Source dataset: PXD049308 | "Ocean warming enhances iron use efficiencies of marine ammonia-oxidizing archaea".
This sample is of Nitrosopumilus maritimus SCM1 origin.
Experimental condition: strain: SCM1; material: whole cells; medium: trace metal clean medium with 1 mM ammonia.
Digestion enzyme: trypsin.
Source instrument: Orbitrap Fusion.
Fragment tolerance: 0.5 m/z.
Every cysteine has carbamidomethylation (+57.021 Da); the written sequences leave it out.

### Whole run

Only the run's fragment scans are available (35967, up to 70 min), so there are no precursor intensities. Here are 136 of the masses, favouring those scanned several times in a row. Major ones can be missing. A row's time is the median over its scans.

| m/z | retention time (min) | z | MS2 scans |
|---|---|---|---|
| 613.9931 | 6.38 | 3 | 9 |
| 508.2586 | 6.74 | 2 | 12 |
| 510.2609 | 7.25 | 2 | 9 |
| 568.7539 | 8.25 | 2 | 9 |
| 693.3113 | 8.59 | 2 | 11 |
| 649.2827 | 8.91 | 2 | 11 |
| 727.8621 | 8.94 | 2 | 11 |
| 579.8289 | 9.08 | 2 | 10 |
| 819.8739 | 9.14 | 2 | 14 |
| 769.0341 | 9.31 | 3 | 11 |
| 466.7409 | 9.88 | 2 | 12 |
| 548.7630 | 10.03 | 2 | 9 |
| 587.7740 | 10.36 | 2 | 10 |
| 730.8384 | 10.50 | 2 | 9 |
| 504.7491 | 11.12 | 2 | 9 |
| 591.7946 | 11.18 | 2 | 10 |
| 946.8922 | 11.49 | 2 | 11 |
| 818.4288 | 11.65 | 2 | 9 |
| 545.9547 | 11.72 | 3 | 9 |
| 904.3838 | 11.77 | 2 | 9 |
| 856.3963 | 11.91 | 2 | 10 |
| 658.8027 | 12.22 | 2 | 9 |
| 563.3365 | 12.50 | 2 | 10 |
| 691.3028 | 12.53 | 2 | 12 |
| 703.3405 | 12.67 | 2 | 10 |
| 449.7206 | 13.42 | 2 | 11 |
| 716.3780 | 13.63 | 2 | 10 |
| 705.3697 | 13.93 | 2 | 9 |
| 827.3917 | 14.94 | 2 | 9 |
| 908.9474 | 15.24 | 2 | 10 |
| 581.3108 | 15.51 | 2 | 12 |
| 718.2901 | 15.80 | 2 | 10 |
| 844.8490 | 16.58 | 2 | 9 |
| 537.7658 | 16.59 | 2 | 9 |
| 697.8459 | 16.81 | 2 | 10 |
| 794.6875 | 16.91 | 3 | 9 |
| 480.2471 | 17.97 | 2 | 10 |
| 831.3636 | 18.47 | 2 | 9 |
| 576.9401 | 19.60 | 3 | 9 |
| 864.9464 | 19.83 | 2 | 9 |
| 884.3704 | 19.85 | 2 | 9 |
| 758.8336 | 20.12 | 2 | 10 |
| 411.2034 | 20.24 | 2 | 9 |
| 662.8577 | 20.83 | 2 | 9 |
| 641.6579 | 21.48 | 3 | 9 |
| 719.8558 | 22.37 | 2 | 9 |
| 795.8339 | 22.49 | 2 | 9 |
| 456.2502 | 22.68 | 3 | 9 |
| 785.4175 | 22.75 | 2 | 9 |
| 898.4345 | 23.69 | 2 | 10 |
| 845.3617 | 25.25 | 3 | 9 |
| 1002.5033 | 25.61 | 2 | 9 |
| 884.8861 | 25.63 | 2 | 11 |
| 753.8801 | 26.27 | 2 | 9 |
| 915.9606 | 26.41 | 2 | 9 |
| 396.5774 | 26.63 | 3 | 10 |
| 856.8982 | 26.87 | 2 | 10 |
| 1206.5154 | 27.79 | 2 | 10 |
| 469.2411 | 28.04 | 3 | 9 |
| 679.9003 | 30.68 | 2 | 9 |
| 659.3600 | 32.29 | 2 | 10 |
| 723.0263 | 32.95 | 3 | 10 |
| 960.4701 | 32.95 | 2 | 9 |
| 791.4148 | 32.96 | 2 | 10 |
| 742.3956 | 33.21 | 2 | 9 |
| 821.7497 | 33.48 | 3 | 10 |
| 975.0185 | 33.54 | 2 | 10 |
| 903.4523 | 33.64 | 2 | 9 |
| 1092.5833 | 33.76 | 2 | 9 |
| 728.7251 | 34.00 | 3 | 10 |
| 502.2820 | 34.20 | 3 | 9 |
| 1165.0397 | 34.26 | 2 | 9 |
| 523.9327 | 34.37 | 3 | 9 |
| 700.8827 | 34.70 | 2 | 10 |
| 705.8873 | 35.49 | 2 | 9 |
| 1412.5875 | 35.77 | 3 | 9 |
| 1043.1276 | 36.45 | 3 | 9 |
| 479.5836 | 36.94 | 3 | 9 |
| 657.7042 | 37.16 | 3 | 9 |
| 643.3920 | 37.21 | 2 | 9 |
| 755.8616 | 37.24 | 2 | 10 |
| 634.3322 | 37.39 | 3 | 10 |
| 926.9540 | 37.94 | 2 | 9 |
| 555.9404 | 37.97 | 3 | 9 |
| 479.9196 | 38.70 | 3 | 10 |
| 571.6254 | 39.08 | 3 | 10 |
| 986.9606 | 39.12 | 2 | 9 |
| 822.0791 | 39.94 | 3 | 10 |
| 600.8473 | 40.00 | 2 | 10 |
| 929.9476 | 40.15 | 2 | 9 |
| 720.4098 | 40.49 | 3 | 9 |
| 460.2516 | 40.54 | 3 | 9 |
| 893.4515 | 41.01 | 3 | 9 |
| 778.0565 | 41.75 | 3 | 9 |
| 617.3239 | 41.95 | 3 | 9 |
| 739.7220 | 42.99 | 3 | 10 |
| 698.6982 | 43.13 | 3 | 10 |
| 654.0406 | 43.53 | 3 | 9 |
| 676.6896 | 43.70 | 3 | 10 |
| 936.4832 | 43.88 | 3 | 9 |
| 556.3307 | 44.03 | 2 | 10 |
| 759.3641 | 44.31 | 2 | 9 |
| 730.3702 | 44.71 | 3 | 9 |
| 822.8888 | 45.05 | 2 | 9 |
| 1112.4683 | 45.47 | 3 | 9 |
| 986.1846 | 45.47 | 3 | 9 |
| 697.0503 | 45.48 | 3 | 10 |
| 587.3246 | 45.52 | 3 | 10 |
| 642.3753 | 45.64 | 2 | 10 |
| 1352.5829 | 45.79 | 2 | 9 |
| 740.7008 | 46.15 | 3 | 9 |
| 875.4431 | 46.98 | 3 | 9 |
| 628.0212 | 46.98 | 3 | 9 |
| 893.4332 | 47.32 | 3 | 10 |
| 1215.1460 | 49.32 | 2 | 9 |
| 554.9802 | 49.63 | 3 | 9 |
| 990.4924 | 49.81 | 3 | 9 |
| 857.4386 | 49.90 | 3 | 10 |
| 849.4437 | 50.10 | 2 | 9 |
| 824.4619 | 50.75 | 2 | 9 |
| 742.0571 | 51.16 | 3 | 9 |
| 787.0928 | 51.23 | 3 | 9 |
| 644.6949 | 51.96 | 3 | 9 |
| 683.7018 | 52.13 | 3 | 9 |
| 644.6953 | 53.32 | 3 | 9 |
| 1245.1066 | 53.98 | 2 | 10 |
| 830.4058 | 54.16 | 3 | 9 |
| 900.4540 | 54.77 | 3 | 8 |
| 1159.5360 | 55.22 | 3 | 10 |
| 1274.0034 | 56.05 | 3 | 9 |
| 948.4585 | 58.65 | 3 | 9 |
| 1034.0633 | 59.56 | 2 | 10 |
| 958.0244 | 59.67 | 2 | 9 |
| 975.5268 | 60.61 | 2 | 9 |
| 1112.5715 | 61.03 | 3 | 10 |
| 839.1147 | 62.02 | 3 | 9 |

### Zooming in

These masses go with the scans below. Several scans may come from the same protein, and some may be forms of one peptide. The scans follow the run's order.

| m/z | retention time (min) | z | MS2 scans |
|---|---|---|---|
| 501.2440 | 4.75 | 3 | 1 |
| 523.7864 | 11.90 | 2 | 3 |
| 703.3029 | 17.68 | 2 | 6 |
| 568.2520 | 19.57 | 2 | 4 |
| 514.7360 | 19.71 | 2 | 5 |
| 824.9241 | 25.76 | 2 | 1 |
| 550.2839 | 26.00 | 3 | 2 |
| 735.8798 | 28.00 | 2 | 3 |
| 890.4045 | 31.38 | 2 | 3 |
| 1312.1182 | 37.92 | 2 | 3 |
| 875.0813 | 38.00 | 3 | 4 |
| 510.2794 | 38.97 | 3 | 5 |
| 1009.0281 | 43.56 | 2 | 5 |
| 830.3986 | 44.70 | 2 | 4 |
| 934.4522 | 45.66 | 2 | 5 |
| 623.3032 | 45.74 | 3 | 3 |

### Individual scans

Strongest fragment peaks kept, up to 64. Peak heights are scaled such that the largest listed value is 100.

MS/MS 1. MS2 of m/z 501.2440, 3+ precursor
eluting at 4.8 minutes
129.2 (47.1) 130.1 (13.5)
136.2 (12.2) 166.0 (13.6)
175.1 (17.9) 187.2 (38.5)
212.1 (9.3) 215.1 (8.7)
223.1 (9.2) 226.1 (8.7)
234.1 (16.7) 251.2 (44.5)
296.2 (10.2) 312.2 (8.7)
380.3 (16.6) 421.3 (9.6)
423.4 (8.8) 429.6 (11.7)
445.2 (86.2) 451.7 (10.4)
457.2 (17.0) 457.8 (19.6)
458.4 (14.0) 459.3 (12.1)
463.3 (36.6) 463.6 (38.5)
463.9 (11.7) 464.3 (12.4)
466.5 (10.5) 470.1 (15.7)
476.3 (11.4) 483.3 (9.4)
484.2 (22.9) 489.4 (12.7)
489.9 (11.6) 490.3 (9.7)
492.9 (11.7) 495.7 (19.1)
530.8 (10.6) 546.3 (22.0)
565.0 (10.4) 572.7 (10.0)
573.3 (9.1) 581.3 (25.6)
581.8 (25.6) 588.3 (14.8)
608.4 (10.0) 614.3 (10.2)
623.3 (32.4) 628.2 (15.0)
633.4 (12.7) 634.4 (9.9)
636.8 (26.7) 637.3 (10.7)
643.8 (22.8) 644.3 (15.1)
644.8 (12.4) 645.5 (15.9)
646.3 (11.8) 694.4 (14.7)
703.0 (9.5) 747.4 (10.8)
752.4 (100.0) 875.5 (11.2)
Fragment ions: 175.1 -> y1 +R; 312.2 -> y2 +H; 546.3 -> y4 +SF; 633.4 -> y5 +S; 747.4 -> y6 +N; 875.5 -> y7 +Q; 530.8 -> y9++ +GK; 581.3 -> y10++ +T; 694.4 -> y12++ +PE; 463.6 -> y12+++; 212.1 -> b2 +NP
Putative peptide: NPETGKQNSSFHR (prob. 0.99)

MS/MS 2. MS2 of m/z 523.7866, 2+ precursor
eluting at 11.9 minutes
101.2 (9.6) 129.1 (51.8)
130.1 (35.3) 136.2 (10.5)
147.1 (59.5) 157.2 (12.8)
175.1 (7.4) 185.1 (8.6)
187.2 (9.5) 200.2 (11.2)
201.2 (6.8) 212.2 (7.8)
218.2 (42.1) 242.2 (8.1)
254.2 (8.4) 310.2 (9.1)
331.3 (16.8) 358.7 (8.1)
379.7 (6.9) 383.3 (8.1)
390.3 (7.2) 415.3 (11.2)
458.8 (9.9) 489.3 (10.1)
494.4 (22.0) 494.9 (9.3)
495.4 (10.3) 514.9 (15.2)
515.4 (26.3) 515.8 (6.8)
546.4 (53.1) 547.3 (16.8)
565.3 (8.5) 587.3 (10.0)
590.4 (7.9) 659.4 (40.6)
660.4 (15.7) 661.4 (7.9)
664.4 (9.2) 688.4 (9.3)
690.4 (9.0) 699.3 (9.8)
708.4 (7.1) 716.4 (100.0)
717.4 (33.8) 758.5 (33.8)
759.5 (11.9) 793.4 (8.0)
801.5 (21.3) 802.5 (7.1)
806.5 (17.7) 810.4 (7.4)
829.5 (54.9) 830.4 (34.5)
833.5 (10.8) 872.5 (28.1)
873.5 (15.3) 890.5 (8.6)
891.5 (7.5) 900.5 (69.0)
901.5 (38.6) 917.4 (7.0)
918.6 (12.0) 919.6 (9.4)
Fragment ions: 147.1 -> y1 +K; 218.2 -> y2 +A; 331.3 -> y3 +L; 664.4 -> y6 +GFE; 793.4 -> y7 +E; 890.5 -> y8 +P; 254.2 -> b2 +RP; 383.3 -> b3 +E; 587.3 -> b5 +GF; 716.4 -> b6 +E; 829.5 -> b7 +L; 415.3 -> b7++; 900.5 -> b8 +A; 200.2 -> y2-H2O; 590.4 -> y5-NH3; 699.3 -> b6-NH3; 688.4 -> a6; 801.5 -> a7; 129.1 -> a1 or y1-H2O; 872.5 -> y8-H2O or a8; 514.9 -> parent-H2O++; 717.4 -> b6 M+1; 830.4 -> b7 M+1; 901.5 -> b8 M+1
Putative peptide: RPEGFELAK (prob. 0.99)

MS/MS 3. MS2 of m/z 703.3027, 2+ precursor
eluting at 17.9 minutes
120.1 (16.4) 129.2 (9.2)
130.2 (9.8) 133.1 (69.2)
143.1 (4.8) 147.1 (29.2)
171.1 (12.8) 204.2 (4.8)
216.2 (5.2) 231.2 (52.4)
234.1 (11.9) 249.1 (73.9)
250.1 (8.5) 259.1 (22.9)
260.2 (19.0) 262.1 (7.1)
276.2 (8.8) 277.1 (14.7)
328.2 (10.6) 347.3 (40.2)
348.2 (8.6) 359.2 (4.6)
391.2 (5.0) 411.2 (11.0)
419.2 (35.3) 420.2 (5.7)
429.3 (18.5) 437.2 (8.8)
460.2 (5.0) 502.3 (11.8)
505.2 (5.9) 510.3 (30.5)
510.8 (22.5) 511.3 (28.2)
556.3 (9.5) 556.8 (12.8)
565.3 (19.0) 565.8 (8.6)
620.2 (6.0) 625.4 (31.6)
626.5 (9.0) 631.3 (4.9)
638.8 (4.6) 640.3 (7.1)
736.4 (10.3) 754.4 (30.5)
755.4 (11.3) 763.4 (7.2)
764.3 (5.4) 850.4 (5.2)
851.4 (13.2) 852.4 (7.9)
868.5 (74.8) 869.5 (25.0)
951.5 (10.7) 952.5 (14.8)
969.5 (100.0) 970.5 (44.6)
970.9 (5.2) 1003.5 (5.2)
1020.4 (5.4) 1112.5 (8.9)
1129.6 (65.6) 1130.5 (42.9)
Fragment ions: 147.1 -> y1 +K; 260.2 -> y2 +L; 347.3 -> y3 +S; 510.3 -> y4 +Y; 625.4 -> y5 +D; 754.4 -> y6 +E; 868.5 -> y7 +N; 969.5 -> y8 +T; 1129.6 -> y9 +C; 565.3 -> y9++; 638.8 -> y10++ +F; 277.1 -> b2 +EF; 437.2 -> b3 +C; 129.2 -> y1-H2O; 130.2 -> y1-NH3; 736.4 -> y6-H2O; 850.4 -> y7-H2O; 851.4 -> y7-NH3; 951.5 -> y8-H2O; 952.5 -> y8-NH3; 1112.5 -> y9-NH3; 556.3 -> y9-H2O++; 259.1 -> b2-H2O; 419.2 -> b3-H2O; 763.4 -> b6-H2O; 249.1 -> a2; 120.1 -> immonium F; 420.2 -> b3-H2O M+1; 626.5 -> y5 M+1; 755.4 -> y6 M+1; 852.4 -> y7-NH3 M+1; 869.5 -> y7 M+1; 970.5 -> y8 M+1; 1130.5 -> y9 M+1
Putative peptide: EFCTNEDYSLK (prob. 0.99)

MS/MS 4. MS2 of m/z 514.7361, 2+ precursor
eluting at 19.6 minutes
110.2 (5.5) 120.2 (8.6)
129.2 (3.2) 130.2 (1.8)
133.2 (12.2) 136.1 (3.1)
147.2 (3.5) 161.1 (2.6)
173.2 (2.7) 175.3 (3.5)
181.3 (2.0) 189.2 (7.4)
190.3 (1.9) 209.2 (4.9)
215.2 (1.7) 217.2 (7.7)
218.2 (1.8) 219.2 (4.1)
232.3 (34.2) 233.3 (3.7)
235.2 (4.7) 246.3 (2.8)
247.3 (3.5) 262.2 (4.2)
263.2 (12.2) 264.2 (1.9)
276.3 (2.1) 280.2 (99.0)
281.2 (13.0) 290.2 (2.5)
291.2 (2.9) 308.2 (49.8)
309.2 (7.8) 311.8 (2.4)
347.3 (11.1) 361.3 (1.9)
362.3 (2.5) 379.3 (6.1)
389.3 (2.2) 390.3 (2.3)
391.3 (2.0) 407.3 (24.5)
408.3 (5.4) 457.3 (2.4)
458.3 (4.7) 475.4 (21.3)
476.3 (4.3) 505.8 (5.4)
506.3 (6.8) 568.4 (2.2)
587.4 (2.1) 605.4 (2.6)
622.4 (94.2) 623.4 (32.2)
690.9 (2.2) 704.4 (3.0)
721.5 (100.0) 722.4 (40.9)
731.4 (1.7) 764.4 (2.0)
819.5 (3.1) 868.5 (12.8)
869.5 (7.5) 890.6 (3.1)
Fragment ions: 175.3 -> y1 +R; 232.3 -> y2 +G; 347.3 -> y3 +D; 475.4 -> y4 +Q; 622.4 -> y5 +F; 311.8 -> y5++; 721.5 -> y6 +V; 868.5 -> y7 +F; 308.2 -> b2 +CF; 407.3 -> b3 +V; 215.2 -> y2-NH3; 457.3 -> y4-H2O; 458.3 -> y4-NH3; 605.4 -> y5-NH3; 704.4 -> y6-NH3; 290.2 -> b2-H2O; 389.3 -> b3-H2O; 133.2 -> a1; 280.2 -> a2; 379.3 -> a3; 505.8 -> parent-H2O++; 120.2 -> immonium F; 408.3 -> b3 M+1; 476.3 -> y4 M+1; 623.4 -> y5 M+1; 722.4 -> y6 M+1; 869.5 -> y7 M+1
Putative peptide: CFVFQDGR (prob. 0.99)

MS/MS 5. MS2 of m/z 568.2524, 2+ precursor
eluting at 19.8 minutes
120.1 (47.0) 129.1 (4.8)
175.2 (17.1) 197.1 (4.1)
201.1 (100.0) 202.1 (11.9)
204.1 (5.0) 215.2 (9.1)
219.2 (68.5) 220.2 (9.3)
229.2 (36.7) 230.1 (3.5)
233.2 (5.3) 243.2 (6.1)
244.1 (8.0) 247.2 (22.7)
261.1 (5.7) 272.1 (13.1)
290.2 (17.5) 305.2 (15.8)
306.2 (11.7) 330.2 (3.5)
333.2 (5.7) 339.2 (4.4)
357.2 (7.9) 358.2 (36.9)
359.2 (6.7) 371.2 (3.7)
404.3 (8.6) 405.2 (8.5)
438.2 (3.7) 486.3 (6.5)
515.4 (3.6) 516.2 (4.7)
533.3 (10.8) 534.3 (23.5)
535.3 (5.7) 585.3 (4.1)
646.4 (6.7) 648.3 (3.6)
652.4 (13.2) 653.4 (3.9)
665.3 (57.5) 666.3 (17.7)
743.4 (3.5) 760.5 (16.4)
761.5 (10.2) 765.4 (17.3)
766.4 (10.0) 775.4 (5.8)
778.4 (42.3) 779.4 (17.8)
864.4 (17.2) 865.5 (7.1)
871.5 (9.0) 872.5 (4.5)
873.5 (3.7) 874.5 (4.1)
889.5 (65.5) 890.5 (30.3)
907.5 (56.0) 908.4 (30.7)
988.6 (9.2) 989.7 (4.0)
Fragment ions: 175.2 -> y1 +R; 290.2 -> y2 +D; 405.2 -> y3 +D; 534.3 -> y4 +E; 665.3 -> y5 +M; 333.2 -> y5++; 778.4 -> y6 +I; 907.5 -> y7 +E; 229.2 -> b2 +DI; 358.2 -> b3 +E; 272.1 -> y2-H2O; 516.2 -> y4-H2O; 648.3 -> y5-NH3; 201.1 -> a2; 330.2 -> a3; 359.2 -> b3 M+1; 535.3 -> y4 M+1; 666.3 -> y5 M+1; 779.4 -> y6 M+1; 908.4 -> y7 M+1
Putative peptide: DIEIMEDDR (prob. 0.99)

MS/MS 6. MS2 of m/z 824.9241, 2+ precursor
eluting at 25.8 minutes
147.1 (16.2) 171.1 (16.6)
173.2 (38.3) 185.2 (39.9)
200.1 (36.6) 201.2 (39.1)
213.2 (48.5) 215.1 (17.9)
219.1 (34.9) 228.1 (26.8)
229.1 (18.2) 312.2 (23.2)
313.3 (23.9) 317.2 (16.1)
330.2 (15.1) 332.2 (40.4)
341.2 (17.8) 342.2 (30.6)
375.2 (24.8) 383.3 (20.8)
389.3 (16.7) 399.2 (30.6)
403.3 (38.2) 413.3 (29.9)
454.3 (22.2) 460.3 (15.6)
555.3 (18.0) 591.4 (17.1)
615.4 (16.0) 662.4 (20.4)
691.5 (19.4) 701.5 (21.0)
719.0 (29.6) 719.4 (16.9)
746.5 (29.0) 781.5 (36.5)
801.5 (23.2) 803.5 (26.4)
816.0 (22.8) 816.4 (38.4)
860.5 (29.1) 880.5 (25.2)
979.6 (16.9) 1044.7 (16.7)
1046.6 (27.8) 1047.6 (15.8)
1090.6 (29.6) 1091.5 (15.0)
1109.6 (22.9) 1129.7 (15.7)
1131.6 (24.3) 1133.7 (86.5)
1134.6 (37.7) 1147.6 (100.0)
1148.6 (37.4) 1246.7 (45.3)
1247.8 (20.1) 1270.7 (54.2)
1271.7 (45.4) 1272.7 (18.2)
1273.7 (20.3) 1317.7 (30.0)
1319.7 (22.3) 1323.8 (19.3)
Fragment ions: 147.1 -> y1 +K; 413.3 -> y3 +HE; 803.5 -> y6 +YNI; 1090.6 -> y9 +GTE; 1147.6 -> y10 +G; 1246.7 -> y11 +V; 1317.7 -> y12 +A; 219.1 -> b2 +FA; 332.2 -> b3 +L; 403.3 -> b4 +A; 201.2 -> b2-H2O; 375.2 -> a4; 816.0 -> parent-H2O++; 1091.5 -> y9 M+1; 1148.6 -> y10 M+1; 1247.8 -> y11 M+1
Putative peptide: FALAVGGTEYNIHEK (prob. 0.99)

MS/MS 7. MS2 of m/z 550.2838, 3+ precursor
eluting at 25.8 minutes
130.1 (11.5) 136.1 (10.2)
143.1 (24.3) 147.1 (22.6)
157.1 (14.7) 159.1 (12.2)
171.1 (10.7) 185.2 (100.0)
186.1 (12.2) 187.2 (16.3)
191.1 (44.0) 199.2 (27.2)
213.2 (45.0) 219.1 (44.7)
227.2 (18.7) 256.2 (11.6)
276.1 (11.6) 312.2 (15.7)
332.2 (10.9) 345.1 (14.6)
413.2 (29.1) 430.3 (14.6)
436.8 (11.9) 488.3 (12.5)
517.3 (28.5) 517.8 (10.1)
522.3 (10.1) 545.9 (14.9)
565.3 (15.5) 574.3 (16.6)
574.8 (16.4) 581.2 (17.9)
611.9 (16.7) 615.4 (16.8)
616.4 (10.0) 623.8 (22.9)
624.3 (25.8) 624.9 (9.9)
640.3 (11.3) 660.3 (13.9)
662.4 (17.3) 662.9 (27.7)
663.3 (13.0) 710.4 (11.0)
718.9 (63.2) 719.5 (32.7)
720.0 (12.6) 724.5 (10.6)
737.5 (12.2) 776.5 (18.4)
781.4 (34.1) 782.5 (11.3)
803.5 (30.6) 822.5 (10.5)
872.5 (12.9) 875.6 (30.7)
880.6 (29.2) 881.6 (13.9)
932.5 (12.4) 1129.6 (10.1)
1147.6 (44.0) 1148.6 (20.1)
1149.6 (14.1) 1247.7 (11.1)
Same neutral mass as scan 6, in a different charge state and at about the same time. Recurring here: that scan's b2, b3, y1, y3, y6 and y10.
Fragment ions: 147.1 -> y1 +K; 276.1 -> y2 +E; 413.2 -> y3 +H; 640.3 -> y5 +NI; 803.5 -> y6 +Y; 932.5 -> y7 +E; 517.3 -> y8++ +T; 545.9 -> y9++ +G; 1147.6 -> y10 +G; 574.3 -> y10++; 623.8 -> y11++ +V; 219.1 -> b2 +FA; 332.2 -> b3 +L; 130.1 -> y1-NH3; 1129.6 -> y10-H2O; 565.3 -> y10-H2O++; 191.1 -> a2; 136.1 -> immonium Y; 1148.6 -> y10 M+1
Putative peptide: FALAVGGTEYNIHEK (prob. 0.99)

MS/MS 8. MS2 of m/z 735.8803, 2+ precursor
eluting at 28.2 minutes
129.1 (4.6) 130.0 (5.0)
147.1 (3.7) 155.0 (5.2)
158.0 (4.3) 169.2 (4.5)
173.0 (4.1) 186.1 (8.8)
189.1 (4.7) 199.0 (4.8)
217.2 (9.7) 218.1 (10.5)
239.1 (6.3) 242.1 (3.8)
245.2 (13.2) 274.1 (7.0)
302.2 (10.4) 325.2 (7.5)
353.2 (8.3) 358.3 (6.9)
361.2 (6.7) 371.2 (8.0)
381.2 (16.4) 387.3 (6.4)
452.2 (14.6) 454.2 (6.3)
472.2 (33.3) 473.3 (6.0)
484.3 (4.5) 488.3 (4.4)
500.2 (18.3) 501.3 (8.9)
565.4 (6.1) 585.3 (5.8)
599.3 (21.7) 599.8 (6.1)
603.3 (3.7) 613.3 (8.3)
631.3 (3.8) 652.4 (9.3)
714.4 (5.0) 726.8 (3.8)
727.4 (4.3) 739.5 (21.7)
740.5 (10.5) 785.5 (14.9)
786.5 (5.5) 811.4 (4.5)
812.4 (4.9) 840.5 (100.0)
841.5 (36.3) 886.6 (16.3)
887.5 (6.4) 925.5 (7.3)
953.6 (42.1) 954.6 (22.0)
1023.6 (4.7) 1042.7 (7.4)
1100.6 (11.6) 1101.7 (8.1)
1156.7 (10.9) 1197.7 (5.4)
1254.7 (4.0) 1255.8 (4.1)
Fragment ions: 147.1 -> y1 +K; 218.1 -> y2 +A; 381.2 -> y3 +Y; 452.2 -> y4 +A; 565.4 -> y5 +I; 652.4 -> y6 +S; 739.5 -> y7 +S; 840.5 -> y8 +T; 953.6 -> y9 +I; 1100.6 -> y10 +F; 1197.7 -> y11 +P; 599.3 -> y11++; 1254.7 -> y12 +G; 217.2 -> b2 +ES; 274.1 -> b3 +G; 371.2 -> b4 +P; 631.3 -> b6 +FI; 129.1 -> y1-H2O; 199.0 -> b2-H2O; 353.2 -> b4-H2O; 500.2 -> b5-H2O; 613.3 -> b6-H2O; 714.4 -> b7-H2O; 189.1 -> a2; 603.3 -> a6; 740.5 -> y7 M+1; 841.5 -> y8 M+1; 954.6 -> y9 M+1; 1101.7 -> y10 M+1
Putative peptide: ESGPFITSSIAYAK (prob. 0.99)

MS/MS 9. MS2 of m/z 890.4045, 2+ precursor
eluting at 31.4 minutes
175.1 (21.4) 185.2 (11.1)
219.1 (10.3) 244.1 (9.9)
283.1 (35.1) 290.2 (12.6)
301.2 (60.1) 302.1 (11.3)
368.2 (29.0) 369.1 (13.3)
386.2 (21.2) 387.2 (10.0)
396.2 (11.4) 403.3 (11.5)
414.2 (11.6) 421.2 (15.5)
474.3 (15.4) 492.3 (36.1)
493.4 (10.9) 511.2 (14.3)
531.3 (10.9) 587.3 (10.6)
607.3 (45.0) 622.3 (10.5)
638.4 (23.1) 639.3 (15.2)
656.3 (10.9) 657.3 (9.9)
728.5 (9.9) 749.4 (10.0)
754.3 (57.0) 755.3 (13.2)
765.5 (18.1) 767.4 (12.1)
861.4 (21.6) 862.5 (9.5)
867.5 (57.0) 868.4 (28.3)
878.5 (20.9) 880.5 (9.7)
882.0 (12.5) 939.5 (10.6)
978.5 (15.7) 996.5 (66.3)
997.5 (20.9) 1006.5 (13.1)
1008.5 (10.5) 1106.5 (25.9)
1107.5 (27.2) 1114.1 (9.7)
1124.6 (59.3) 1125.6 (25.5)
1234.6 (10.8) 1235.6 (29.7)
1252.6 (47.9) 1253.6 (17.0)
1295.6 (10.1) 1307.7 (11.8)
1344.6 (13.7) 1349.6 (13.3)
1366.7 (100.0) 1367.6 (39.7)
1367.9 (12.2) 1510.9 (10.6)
Fragment ions: 175.1 -> y1 +R; 290.2 -> y2 +D; 421.2 -> y3 +M; 492.3 -> y4 +A; 607.3 -> y5 +D; 754.3 -> y6 +F; 867.5 -> y7 +L; 996.5 -> y8 +E; 1124.6 -> y9 +Q; 1252.6 -> y10 +Q; 1366.7 -> y11 +N; 301.2 -> b3 +EGN; 414.2 -> b4 +I; 656.3 -> b6 +NQ; 403.3 -> y3-H2O; 474.3 -> y4-H2O; 978.5 -> y8-H2O; 1106.5 -> y9-H2O; 1107.5 -> y9-NH3; 1234.6 -> y10-H2O; 1235.6 -> y10-NH3; 1349.6 -> y11-NH3; 283.1 -> b3-H2O; 396.2 -> b4-H2O; 511.2 -> b5-NH3; 638.4 -> b6-H2O; 767.4 -> b7-NH3; 1008.5 -> b9-H2O; 386.2 -> a4; 493.4 -> y4 M+1; 755.3 -> y6 M+1; 868.4 -> y7 M+1; 997.5 -> y8 M+1; 1125.6 -> y9 M+1; 1253.6 -> y10 M+1; 1367.6 -> y11 M+1
Putative peptide: EGNINQQELFDAMDR (prob. 0.99)

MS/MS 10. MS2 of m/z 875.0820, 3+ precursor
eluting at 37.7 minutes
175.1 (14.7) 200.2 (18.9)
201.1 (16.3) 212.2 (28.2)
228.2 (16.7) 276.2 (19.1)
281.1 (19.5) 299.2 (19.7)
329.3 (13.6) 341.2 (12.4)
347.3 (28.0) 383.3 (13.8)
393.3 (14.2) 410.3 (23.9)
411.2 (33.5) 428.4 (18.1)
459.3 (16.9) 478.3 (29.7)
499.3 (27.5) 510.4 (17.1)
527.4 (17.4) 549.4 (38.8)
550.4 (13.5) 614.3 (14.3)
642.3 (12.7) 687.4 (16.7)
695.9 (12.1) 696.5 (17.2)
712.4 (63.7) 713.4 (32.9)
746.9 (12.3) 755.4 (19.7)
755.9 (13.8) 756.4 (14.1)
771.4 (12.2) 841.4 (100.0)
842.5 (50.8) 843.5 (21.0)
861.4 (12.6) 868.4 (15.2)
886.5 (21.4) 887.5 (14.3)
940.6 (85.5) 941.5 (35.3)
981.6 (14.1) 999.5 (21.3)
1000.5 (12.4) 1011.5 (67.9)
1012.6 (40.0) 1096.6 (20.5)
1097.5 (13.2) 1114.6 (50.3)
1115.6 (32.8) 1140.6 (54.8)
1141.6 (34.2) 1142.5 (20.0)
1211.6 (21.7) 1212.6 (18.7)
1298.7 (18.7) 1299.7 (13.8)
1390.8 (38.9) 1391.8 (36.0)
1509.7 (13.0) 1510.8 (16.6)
Fragment ions: 175.1 -> y1 +R; 276.2 -> y2 +T; 347.3 -> y3 +A; 478.3 -> y4 +M; 549.4 -> y5 +A; 712.4 -> y6 +Y; 841.4 -> y7 +E; 940.6 -> y8 +V; 1011.5 -> y9 +A; 1140.6 -> y10 +E; 1298.7 -> y12 +SA; 1509.7 -> y14 +PN; 755.4 -> y14++; 228.2 -> b2 +QV; 329.3 -> b3 +T; 428.4 -> b4 +V; 527.4 -> b5 +V; 642.3 -> b6 +D; 771.4 -> b7 +E; 886.5 -> b8 +D; 999.5 -> b9 +I; 1114.6 -> b10 +D; 410.3 -> b4-H2O; 411.2 -> b4-NH3; 510.4 -> b5-NH3; 868.4 -> b8-H2O; 981.6 -> b9-H2O; 1096.6 -> b10-H2O; 200.2 -> a2; 1211.6 -> y11 or b11; 550.4 -> y5 M+1; 713.4 -> y6 M+1; 887.5 -> b8 M+1; 941.5 -> y8 M+1; 1000.5 -> b9 M+1; 1012.6 -> y9 M+1; 1115.6 -> b10 M+1; 1141.6 -> y10 M+1; 1299.7 -> y12 M+1
Putative peptide: QVTVVDEDIDPNSAEAVEYAMATR (prob. 0.99)

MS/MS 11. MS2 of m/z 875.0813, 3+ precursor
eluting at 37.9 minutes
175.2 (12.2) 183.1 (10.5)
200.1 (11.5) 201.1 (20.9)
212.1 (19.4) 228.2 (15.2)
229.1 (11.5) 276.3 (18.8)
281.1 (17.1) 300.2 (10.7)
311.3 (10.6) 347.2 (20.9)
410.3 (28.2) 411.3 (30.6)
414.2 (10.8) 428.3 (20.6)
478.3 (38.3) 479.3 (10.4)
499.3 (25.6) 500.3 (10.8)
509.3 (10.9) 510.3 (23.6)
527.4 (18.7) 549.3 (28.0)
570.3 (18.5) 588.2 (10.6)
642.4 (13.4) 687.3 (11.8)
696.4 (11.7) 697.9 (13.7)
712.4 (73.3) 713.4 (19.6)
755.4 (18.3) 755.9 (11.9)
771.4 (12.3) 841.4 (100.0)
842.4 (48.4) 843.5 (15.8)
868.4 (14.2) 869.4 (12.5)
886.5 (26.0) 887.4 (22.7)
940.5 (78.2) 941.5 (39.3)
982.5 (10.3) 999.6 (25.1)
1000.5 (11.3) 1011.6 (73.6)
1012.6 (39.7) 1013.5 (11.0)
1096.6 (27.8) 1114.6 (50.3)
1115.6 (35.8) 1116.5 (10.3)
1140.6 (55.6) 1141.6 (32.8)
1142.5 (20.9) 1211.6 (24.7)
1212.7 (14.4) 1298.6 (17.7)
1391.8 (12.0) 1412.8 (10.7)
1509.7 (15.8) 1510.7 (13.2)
The same precursor as scan 10 and at about the same time. The peaks in common include scan 10's y6, y7, y8, y9, y10, y12, y14 and y14++.
Fragment ions: 175.2 -> y1 +R; 276.3 -> y2 +T; 347.2 -> y3 +A; 478.3 -> y4 +M; 549.3 -> y5 +A; 712.4 -> y6 +Y; 841.4 -> y7 +E; 940.5 -> y8 +V; 1011.6 -> y9 +A; 1140.6 -> y10 +E; 1298.6 -> y12 +SA; 1509.7 -> y14 +PN; 755.4 -> y14++; 228.2 -> b2 +QV; 428.3 -> b4 +TV; 527.4 -> b5 +V; 642.4 -> b6 +D; 771.4 -> b7 +E; 886.5 -> b8 +D; 999.6 -> b9 +I; 1114.6 -> b10 +D; 311.3 -> b3-H2O; 410.3 -> b4-H2O; 411.3 -> b4-NH3; 509.3 -> b5-H2O; 510.3 -> b5-NH3; 1096.6 -> b10-H2O; 697.9 -> b13-H2O++ or y13-H2O++; 982.5 -> y18-H2O++ or b9-NH3; 1211.6 -> y11 or b11; 1412.8 -> y13 or b13; 479.3 -> y4 M+1; 713.4 -> y6 M+1; 941.5 -> y8 M+1; 1000.5 -> b9 M+1; 1012.6 -> y9 M+1; 1115.6 -> b10 M+1; 1141.6 -> y10 M+1; 1510.7 -> y14 M+1
Putative peptide: QVTVVDEDIDPNSAEAVEYAMATR (prob. 0.99)

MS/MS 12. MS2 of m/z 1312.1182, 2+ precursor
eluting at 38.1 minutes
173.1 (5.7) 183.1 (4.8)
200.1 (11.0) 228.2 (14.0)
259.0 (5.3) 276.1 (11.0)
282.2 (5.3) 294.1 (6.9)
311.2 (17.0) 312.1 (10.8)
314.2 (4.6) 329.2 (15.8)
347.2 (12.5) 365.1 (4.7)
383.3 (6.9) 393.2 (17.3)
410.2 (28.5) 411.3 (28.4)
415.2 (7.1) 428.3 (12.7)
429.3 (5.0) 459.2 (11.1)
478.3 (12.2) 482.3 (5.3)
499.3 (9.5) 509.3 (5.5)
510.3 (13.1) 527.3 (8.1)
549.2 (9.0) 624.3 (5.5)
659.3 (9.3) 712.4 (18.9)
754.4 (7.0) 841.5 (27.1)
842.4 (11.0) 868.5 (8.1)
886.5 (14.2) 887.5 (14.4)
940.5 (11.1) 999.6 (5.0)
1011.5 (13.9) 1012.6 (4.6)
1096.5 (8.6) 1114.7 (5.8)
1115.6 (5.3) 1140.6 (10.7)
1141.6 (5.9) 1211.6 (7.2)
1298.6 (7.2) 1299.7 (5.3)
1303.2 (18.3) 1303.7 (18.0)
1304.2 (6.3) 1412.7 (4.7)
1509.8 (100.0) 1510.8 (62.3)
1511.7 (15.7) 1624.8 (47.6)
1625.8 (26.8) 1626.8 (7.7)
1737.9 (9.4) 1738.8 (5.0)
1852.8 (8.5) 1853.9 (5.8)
Same neutral mass as scan 11, in a different charge state and at about the same time. Recurring here: scan 11's y5, y6, y7, y8, y9, y10, y12 and y14.
Fragment ions: 276.1 -> y2 +TR; 347.2 -> y3 +A; 478.3 -> y4 +M; 549.2 -> y5 +A; 712.4 -> y6 +Y; 841.5 -> y7 +E; 940.5 -> y8 +V; 1011.5 -> y9 +A; 1140.6 -> y10 +E; 1298.6 -> y12 +SA; 1509.8 -> y14 +PN; 1624.8 -> y15 +D; 1737.9 -> y16 +I; 1852.8 -> y17 +D; 228.2 -> b2 +QV; 329.2 -> b3 +T; 428.3 -> b4 +V; 527.3 -> b5 +V; 886.5 -> b8 +DED; 999.6 -> b9 +I; 1114.7 -> b10 +D; 311.2 -> b3-H2O; 410.2 -> b4-H2O; 509.3 -> b5-H2O; 510.3 -> b5-NH3; 624.3 -> b6-H2O; 754.4 -> b7-NH3; 868.5 -> b8-H2O; 1096.5 -> b10-H2O; 200.1 -> a2; 499.3 -> a5; 1303.2 -> parent-H2O++; 429.3 -> b4 M+1; 842.4 -> y7 M+1; 1012.6 -> y9 M+1; 1141.6 -> y10 M+1; 1299.7 -> y12 M+1; 1510.8 -> y14 M+1; 1625.8 -> y15 M+1; 1738.8 -> y16 M+1; 1853.9 -> y17 M+1
Putative peptide: QVTVVDEDIDPNSAEAVEYAMATR (prob. 0.99)

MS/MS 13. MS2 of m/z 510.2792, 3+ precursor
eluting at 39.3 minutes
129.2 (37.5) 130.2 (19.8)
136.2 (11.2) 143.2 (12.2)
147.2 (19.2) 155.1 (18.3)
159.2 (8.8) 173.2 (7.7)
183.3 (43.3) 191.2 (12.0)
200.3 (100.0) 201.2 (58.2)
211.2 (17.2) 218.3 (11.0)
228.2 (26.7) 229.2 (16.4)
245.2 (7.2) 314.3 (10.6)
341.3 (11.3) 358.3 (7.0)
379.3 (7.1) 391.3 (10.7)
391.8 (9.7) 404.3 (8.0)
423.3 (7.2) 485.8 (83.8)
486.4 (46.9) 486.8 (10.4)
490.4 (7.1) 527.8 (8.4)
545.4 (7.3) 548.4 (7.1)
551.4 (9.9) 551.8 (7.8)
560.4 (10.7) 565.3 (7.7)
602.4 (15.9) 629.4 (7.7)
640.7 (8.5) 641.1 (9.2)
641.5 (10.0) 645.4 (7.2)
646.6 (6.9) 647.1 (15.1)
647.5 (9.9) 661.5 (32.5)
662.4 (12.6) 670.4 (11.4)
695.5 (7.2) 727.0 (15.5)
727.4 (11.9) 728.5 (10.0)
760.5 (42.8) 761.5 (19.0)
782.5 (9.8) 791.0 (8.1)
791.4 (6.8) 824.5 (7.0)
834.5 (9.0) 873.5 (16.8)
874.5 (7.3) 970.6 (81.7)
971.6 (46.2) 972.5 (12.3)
Fragment ions: 147.2 -> y1 +K; 423.3 -> y3 +FE; 560.4 -> y4 +H; 661.5 -> y5 +T; 760.5 -> y6 +V; 873.5 -> y7 +I; 970.6 -> y8 +P; 551.4 -> y9++ +M; 228.2 -> b2 +NL; 341.3 -> b3 +L; 129.2 -> y1-H2O; 211.2 -> b2-NH3; 200.3 -> a2; 662.4 -> y5 M+1; 761.5 -> y6 M+1; 874.5 -> y7 M+1; 971.6 -> y8 M+1
Putative peptide: NLLSMPIVTHFEK (prob. 0.99)

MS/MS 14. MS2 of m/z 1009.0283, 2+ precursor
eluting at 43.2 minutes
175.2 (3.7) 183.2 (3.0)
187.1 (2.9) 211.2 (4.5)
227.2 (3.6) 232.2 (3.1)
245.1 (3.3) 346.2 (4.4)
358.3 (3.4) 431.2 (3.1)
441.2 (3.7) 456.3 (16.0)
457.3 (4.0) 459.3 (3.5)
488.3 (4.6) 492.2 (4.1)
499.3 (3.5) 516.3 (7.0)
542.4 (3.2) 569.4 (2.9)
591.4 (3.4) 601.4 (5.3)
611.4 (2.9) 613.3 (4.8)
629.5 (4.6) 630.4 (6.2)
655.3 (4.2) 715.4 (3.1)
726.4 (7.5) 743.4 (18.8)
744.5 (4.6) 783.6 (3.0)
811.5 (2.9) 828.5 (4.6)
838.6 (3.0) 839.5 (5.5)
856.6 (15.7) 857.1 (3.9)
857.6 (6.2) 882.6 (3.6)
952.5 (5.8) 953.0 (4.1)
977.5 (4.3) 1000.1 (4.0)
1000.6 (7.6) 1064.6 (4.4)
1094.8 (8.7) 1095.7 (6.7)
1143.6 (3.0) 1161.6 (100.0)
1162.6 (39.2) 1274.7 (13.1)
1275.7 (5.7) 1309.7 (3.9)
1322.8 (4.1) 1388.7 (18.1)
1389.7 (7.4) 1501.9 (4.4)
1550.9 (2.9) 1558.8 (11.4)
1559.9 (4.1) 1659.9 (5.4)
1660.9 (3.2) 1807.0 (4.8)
Fragment ions: 175.2 -> y1 +R; 232.2 -> y2 +G; 492.2 -> y4 +ME; 591.4 -> y5 +V; 977.5 -> y9; 1064.6 -> y10 +S; 1161.6 -> y11 +P; 1274.7 -> y12 +I; 1388.7 -> y13 +N; 1501.9 -> y14 +L; 1558.8 -> y15 +G; 1659.9 -> y16 +T; 1807.0 -> y17 +F; 952.5 -> y18++ +P; 211.2 -> b2 +LP; 358.3 -> b3 +F; 459.3 -> b4 +T; 516.3 -> b5 +G; 629.5 -> b6 +L; 743.4 -> b7 +N; 856.6 -> b8 +I; 1143.6 -> y11-H2O; 441.2 -> b4-H2O; 499.3 -> b5-NH3; 611.4 -> b6-H2O; 726.4 -> b7-NH3; 838.6 -> b8-H2O; 839.5 -> b8-NH3; 183.2 -> a2; 431.2 -> a4; 488.3 -> a5; 601.4 -> a6; 715.4 -> a7; 828.5 -> a8; 1000.1 -> parent-H2O++; 744.5 -> b7 M+1; 1162.6 -> y11 M+1; 1275.7 -> y12 M+1; 1389.7 -> y13 M+1; 1559.9 -> y15 M+1; 1660.9 -> y16 M+1
Putative peptide: LPFTGLNIPSGSEIVMEGR (prob. 0.99)

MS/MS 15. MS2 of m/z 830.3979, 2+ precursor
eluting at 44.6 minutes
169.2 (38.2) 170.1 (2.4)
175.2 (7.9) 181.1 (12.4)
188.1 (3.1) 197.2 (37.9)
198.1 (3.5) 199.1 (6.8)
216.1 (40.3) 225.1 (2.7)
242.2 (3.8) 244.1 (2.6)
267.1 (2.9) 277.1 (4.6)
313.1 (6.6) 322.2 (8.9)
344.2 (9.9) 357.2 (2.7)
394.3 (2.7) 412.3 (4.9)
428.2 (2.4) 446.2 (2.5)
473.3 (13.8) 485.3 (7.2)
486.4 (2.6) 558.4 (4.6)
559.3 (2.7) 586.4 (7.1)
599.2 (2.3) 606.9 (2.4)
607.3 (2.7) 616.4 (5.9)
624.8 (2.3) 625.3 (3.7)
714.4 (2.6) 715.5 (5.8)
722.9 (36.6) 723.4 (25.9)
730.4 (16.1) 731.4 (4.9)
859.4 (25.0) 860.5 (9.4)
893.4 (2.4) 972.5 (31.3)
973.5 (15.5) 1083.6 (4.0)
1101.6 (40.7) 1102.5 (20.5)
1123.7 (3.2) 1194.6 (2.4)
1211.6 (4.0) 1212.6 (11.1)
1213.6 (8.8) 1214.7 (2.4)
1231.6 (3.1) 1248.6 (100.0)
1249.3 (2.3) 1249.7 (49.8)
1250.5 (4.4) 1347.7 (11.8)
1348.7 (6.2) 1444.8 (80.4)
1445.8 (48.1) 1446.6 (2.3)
Fragment ions: 175.2 -> y1 +R; 322.2 -> y2 +F; 485.3 -> y3 +Y; 616.4 -> y4 +M; 730.4 -> y5 +N; 859.4 -> y6 +E; 972.5 -> y7 +L; 1101.6 -> y8 +E; 1248.6 -> y9 +F; 624.8 -> y9++; 1347.7 -> y10 +V; 1444.8 -> y11 +P; 722.9 -> y11++; 216.1 -> b2 +SQ; 313.1 -> b3 +P; 412.3 -> b4 +V; 559.3 -> b5 +F; 599.2 -> y4-NH3; 1083.6 -> y8-H2O; 1231.6 -> y9-NH3; 199.1 -> b2-NH3; 394.3 -> b4-H2O; 486.4 -> y3 M+1; 731.4 -> y5 M+1; 860.5 -> y6 M+1; 973.5 -> y7 M+1; 1102.5 -> y8 M+1; 1348.7 -> y10 M+1; 1445.8 -> y11 M+1
Putative peptide: SQPVFELENMYFR (prob. 0.99)

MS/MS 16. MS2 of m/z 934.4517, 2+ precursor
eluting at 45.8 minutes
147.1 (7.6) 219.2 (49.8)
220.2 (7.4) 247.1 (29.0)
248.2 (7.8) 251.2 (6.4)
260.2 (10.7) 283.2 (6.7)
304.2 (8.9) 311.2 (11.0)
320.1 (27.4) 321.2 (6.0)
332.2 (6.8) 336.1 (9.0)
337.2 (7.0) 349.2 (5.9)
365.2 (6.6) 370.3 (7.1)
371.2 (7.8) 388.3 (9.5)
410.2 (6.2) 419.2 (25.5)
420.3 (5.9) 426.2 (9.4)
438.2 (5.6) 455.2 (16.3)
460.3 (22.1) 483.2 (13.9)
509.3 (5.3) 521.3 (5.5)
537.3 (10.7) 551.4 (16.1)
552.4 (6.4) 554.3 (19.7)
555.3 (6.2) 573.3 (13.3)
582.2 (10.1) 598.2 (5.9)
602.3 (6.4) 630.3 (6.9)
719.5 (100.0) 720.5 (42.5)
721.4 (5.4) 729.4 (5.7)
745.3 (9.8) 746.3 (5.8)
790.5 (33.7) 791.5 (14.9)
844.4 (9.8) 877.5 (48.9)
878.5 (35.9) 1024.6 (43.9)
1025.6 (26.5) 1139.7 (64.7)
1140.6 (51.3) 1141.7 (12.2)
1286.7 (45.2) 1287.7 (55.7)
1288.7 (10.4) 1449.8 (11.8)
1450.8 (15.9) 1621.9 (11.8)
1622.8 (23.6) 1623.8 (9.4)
Fragment ions: 147.1 -> y1 +K; 260.2 -> y2 +I; 388.3 -> y3 +Q; 551.4 -> y4 +Y; 719.5 -> y6 +PA; 790.5 -> y7 +A; 877.5 -> y8 +S; 1024.6 -> y9 +F; 1139.7 -> y10 +D; 1286.7 -> y11 +F; 1449.8 -> y12 +Y; 1621.9 -> y14 +GD; 247.1 -> b2 +VF; 304.2 -> b3 +G; 419.2 -> b4 +D; 582.2 -> b5 +Y; 729.4 -> b6 +F; 844.4 -> b7 +D; 370.3 -> y3-H2O; 371.2 -> y3-NH3; 219.2 -> a2; 554.3 -> a5; 420.3 -> b4 M+1; 552.4 -> y4 M+1; 720.5 -> y6 M+1; 791.5 -> y7 M+1; 1025.6 -> y9 M+1; 1140.6 -> y10 M+1
Putative peptide: VFGDYFDFSAPAYQIK (prob. 0.99)

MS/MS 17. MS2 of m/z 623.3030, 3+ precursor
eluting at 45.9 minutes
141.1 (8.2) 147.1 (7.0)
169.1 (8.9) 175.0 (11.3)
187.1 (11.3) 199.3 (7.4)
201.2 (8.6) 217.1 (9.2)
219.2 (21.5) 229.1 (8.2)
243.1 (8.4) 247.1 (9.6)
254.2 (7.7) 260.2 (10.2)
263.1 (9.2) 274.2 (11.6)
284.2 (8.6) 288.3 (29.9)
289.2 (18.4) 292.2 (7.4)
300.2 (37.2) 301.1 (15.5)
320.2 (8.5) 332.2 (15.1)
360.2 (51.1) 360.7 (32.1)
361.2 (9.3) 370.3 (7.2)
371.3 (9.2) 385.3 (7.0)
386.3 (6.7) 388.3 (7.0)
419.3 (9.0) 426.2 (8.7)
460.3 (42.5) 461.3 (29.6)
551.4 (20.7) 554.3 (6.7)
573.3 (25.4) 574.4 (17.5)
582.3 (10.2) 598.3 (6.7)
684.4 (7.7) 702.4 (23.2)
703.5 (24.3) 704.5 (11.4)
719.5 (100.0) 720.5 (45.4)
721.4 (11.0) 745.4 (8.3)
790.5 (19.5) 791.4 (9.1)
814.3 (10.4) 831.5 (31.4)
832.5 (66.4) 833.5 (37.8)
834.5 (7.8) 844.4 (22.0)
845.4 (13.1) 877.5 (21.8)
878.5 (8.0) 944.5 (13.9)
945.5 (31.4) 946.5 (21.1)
Same neutral mass as scan 16, at another charge and at about the same time. Shared peaks include scan 16's b7, y1, y2, y3, y4, y6, y7 and y8.
Fragment ions: 147.1 -> y1 +K; 260.2 -> y2 +I; 388.3 -> y3 +Q; 551.4 -> y4 +Y; 719.5 -> y6 +PA; 360.2 -> y6++; 790.5 -> y7 +A; 877.5 -> y8 +S; 247.1 -> b2 +VF; 419.3 -> b4 +GD; 582.3 -> b5 +Y; 844.4 -> b7 +FD; 370.3 -> y3-H2O; 371.3 -> y3-NH3; 702.4 -> y6-NH3; 229.1 -> b2-H2O; 219.2 -> a2; 554.3 -> a5; 720.5 -> y6 M+1; 791.4 -> y7 M+1; 845.4 -> b7 M+1; 878.5 -> y8 M+1
Putative peptide: VFGDYFDFSAPAYQIK (prob. 0.99)

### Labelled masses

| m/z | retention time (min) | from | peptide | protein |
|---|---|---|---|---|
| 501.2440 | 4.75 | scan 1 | NPETGKQNSSFHR | Anhydromevalonate phosphate decarboxylase (A9A615) |
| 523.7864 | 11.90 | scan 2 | RPEGFELAK | Anhydromevalonate phosphate decarboxylase (A9A615) |
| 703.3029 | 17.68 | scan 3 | EFCTNEDYSLK | Protein-disulfide isomerase (A9A269) |
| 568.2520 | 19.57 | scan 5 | DIEIMEDDR | Protein-disulfide isomerase (A9A269) |
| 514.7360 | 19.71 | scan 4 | CFVFQDGR | Protein-disulfide isomerase (A9A269) |
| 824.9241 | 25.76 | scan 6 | FALAVGGTEYNIHEK | Anhydromevalonate phosphate decarboxylase (A9A615) |
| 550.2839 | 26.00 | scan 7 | FALAVGGTEYNIHEK | Anhydromevalonate phosphate decarboxylase (A9A615) |
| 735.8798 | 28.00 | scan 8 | ESGPFITSSIAYAK | Anhydromevalonate phosphate decarboxylase (A9A615) |
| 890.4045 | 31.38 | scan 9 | EGNINQQELFDAMDR | DUF2299 domain-containing protein (A9A5H6) |
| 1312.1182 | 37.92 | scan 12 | QVTVVDEDIDPNSAEAVEYAMATR | Anhydromevalonate phosphate decarboxylase (A9A615) |
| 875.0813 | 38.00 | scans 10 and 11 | QVTVVDEDIDPNSAEAVEYAMATR | Anhydromevalonate phosphate decarboxylase (A9A615) |
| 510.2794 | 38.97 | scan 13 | NLLSMPIVTHFEK | Anhydromevalonate phosphate decarboxylase (A9A615) |
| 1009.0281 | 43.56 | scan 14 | LPFTGLNIPSGSEIVMEGR | Anhydromevalonate phosphate decarboxylase (A9A615) |
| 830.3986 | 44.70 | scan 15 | SQPVFELENMYFR | Anhydromevalonate phosphate decarboxylase (A9A615) |
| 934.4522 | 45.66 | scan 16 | VFGDYFDFSAPAYQIK | Protein-disulfide isomerase (A9A269) |
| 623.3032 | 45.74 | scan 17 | VFGDYFDFSAPAYQIK | Protein-disulfide isomerase (A9A269) |

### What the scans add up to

- Scans 1, 2, 6, 7, 8, 10, 11, 12, 13, 14 and 15: 8 peptides of Anhydromevalonate phosphate decarboxylase (Nmar_1597, A9A615). These scans cover residues 66-80, 106-145, 221-239, 262-274, 355-378 and 421-429 of its 443 residues.
- Scans 3, 4, 5, 16 and 17: 4 peptides of Protein-disulfide isomerase (Nmar_0884, A9A269). These scans cover residues 80-95, 133-151 and 164-172 of its 199 residues.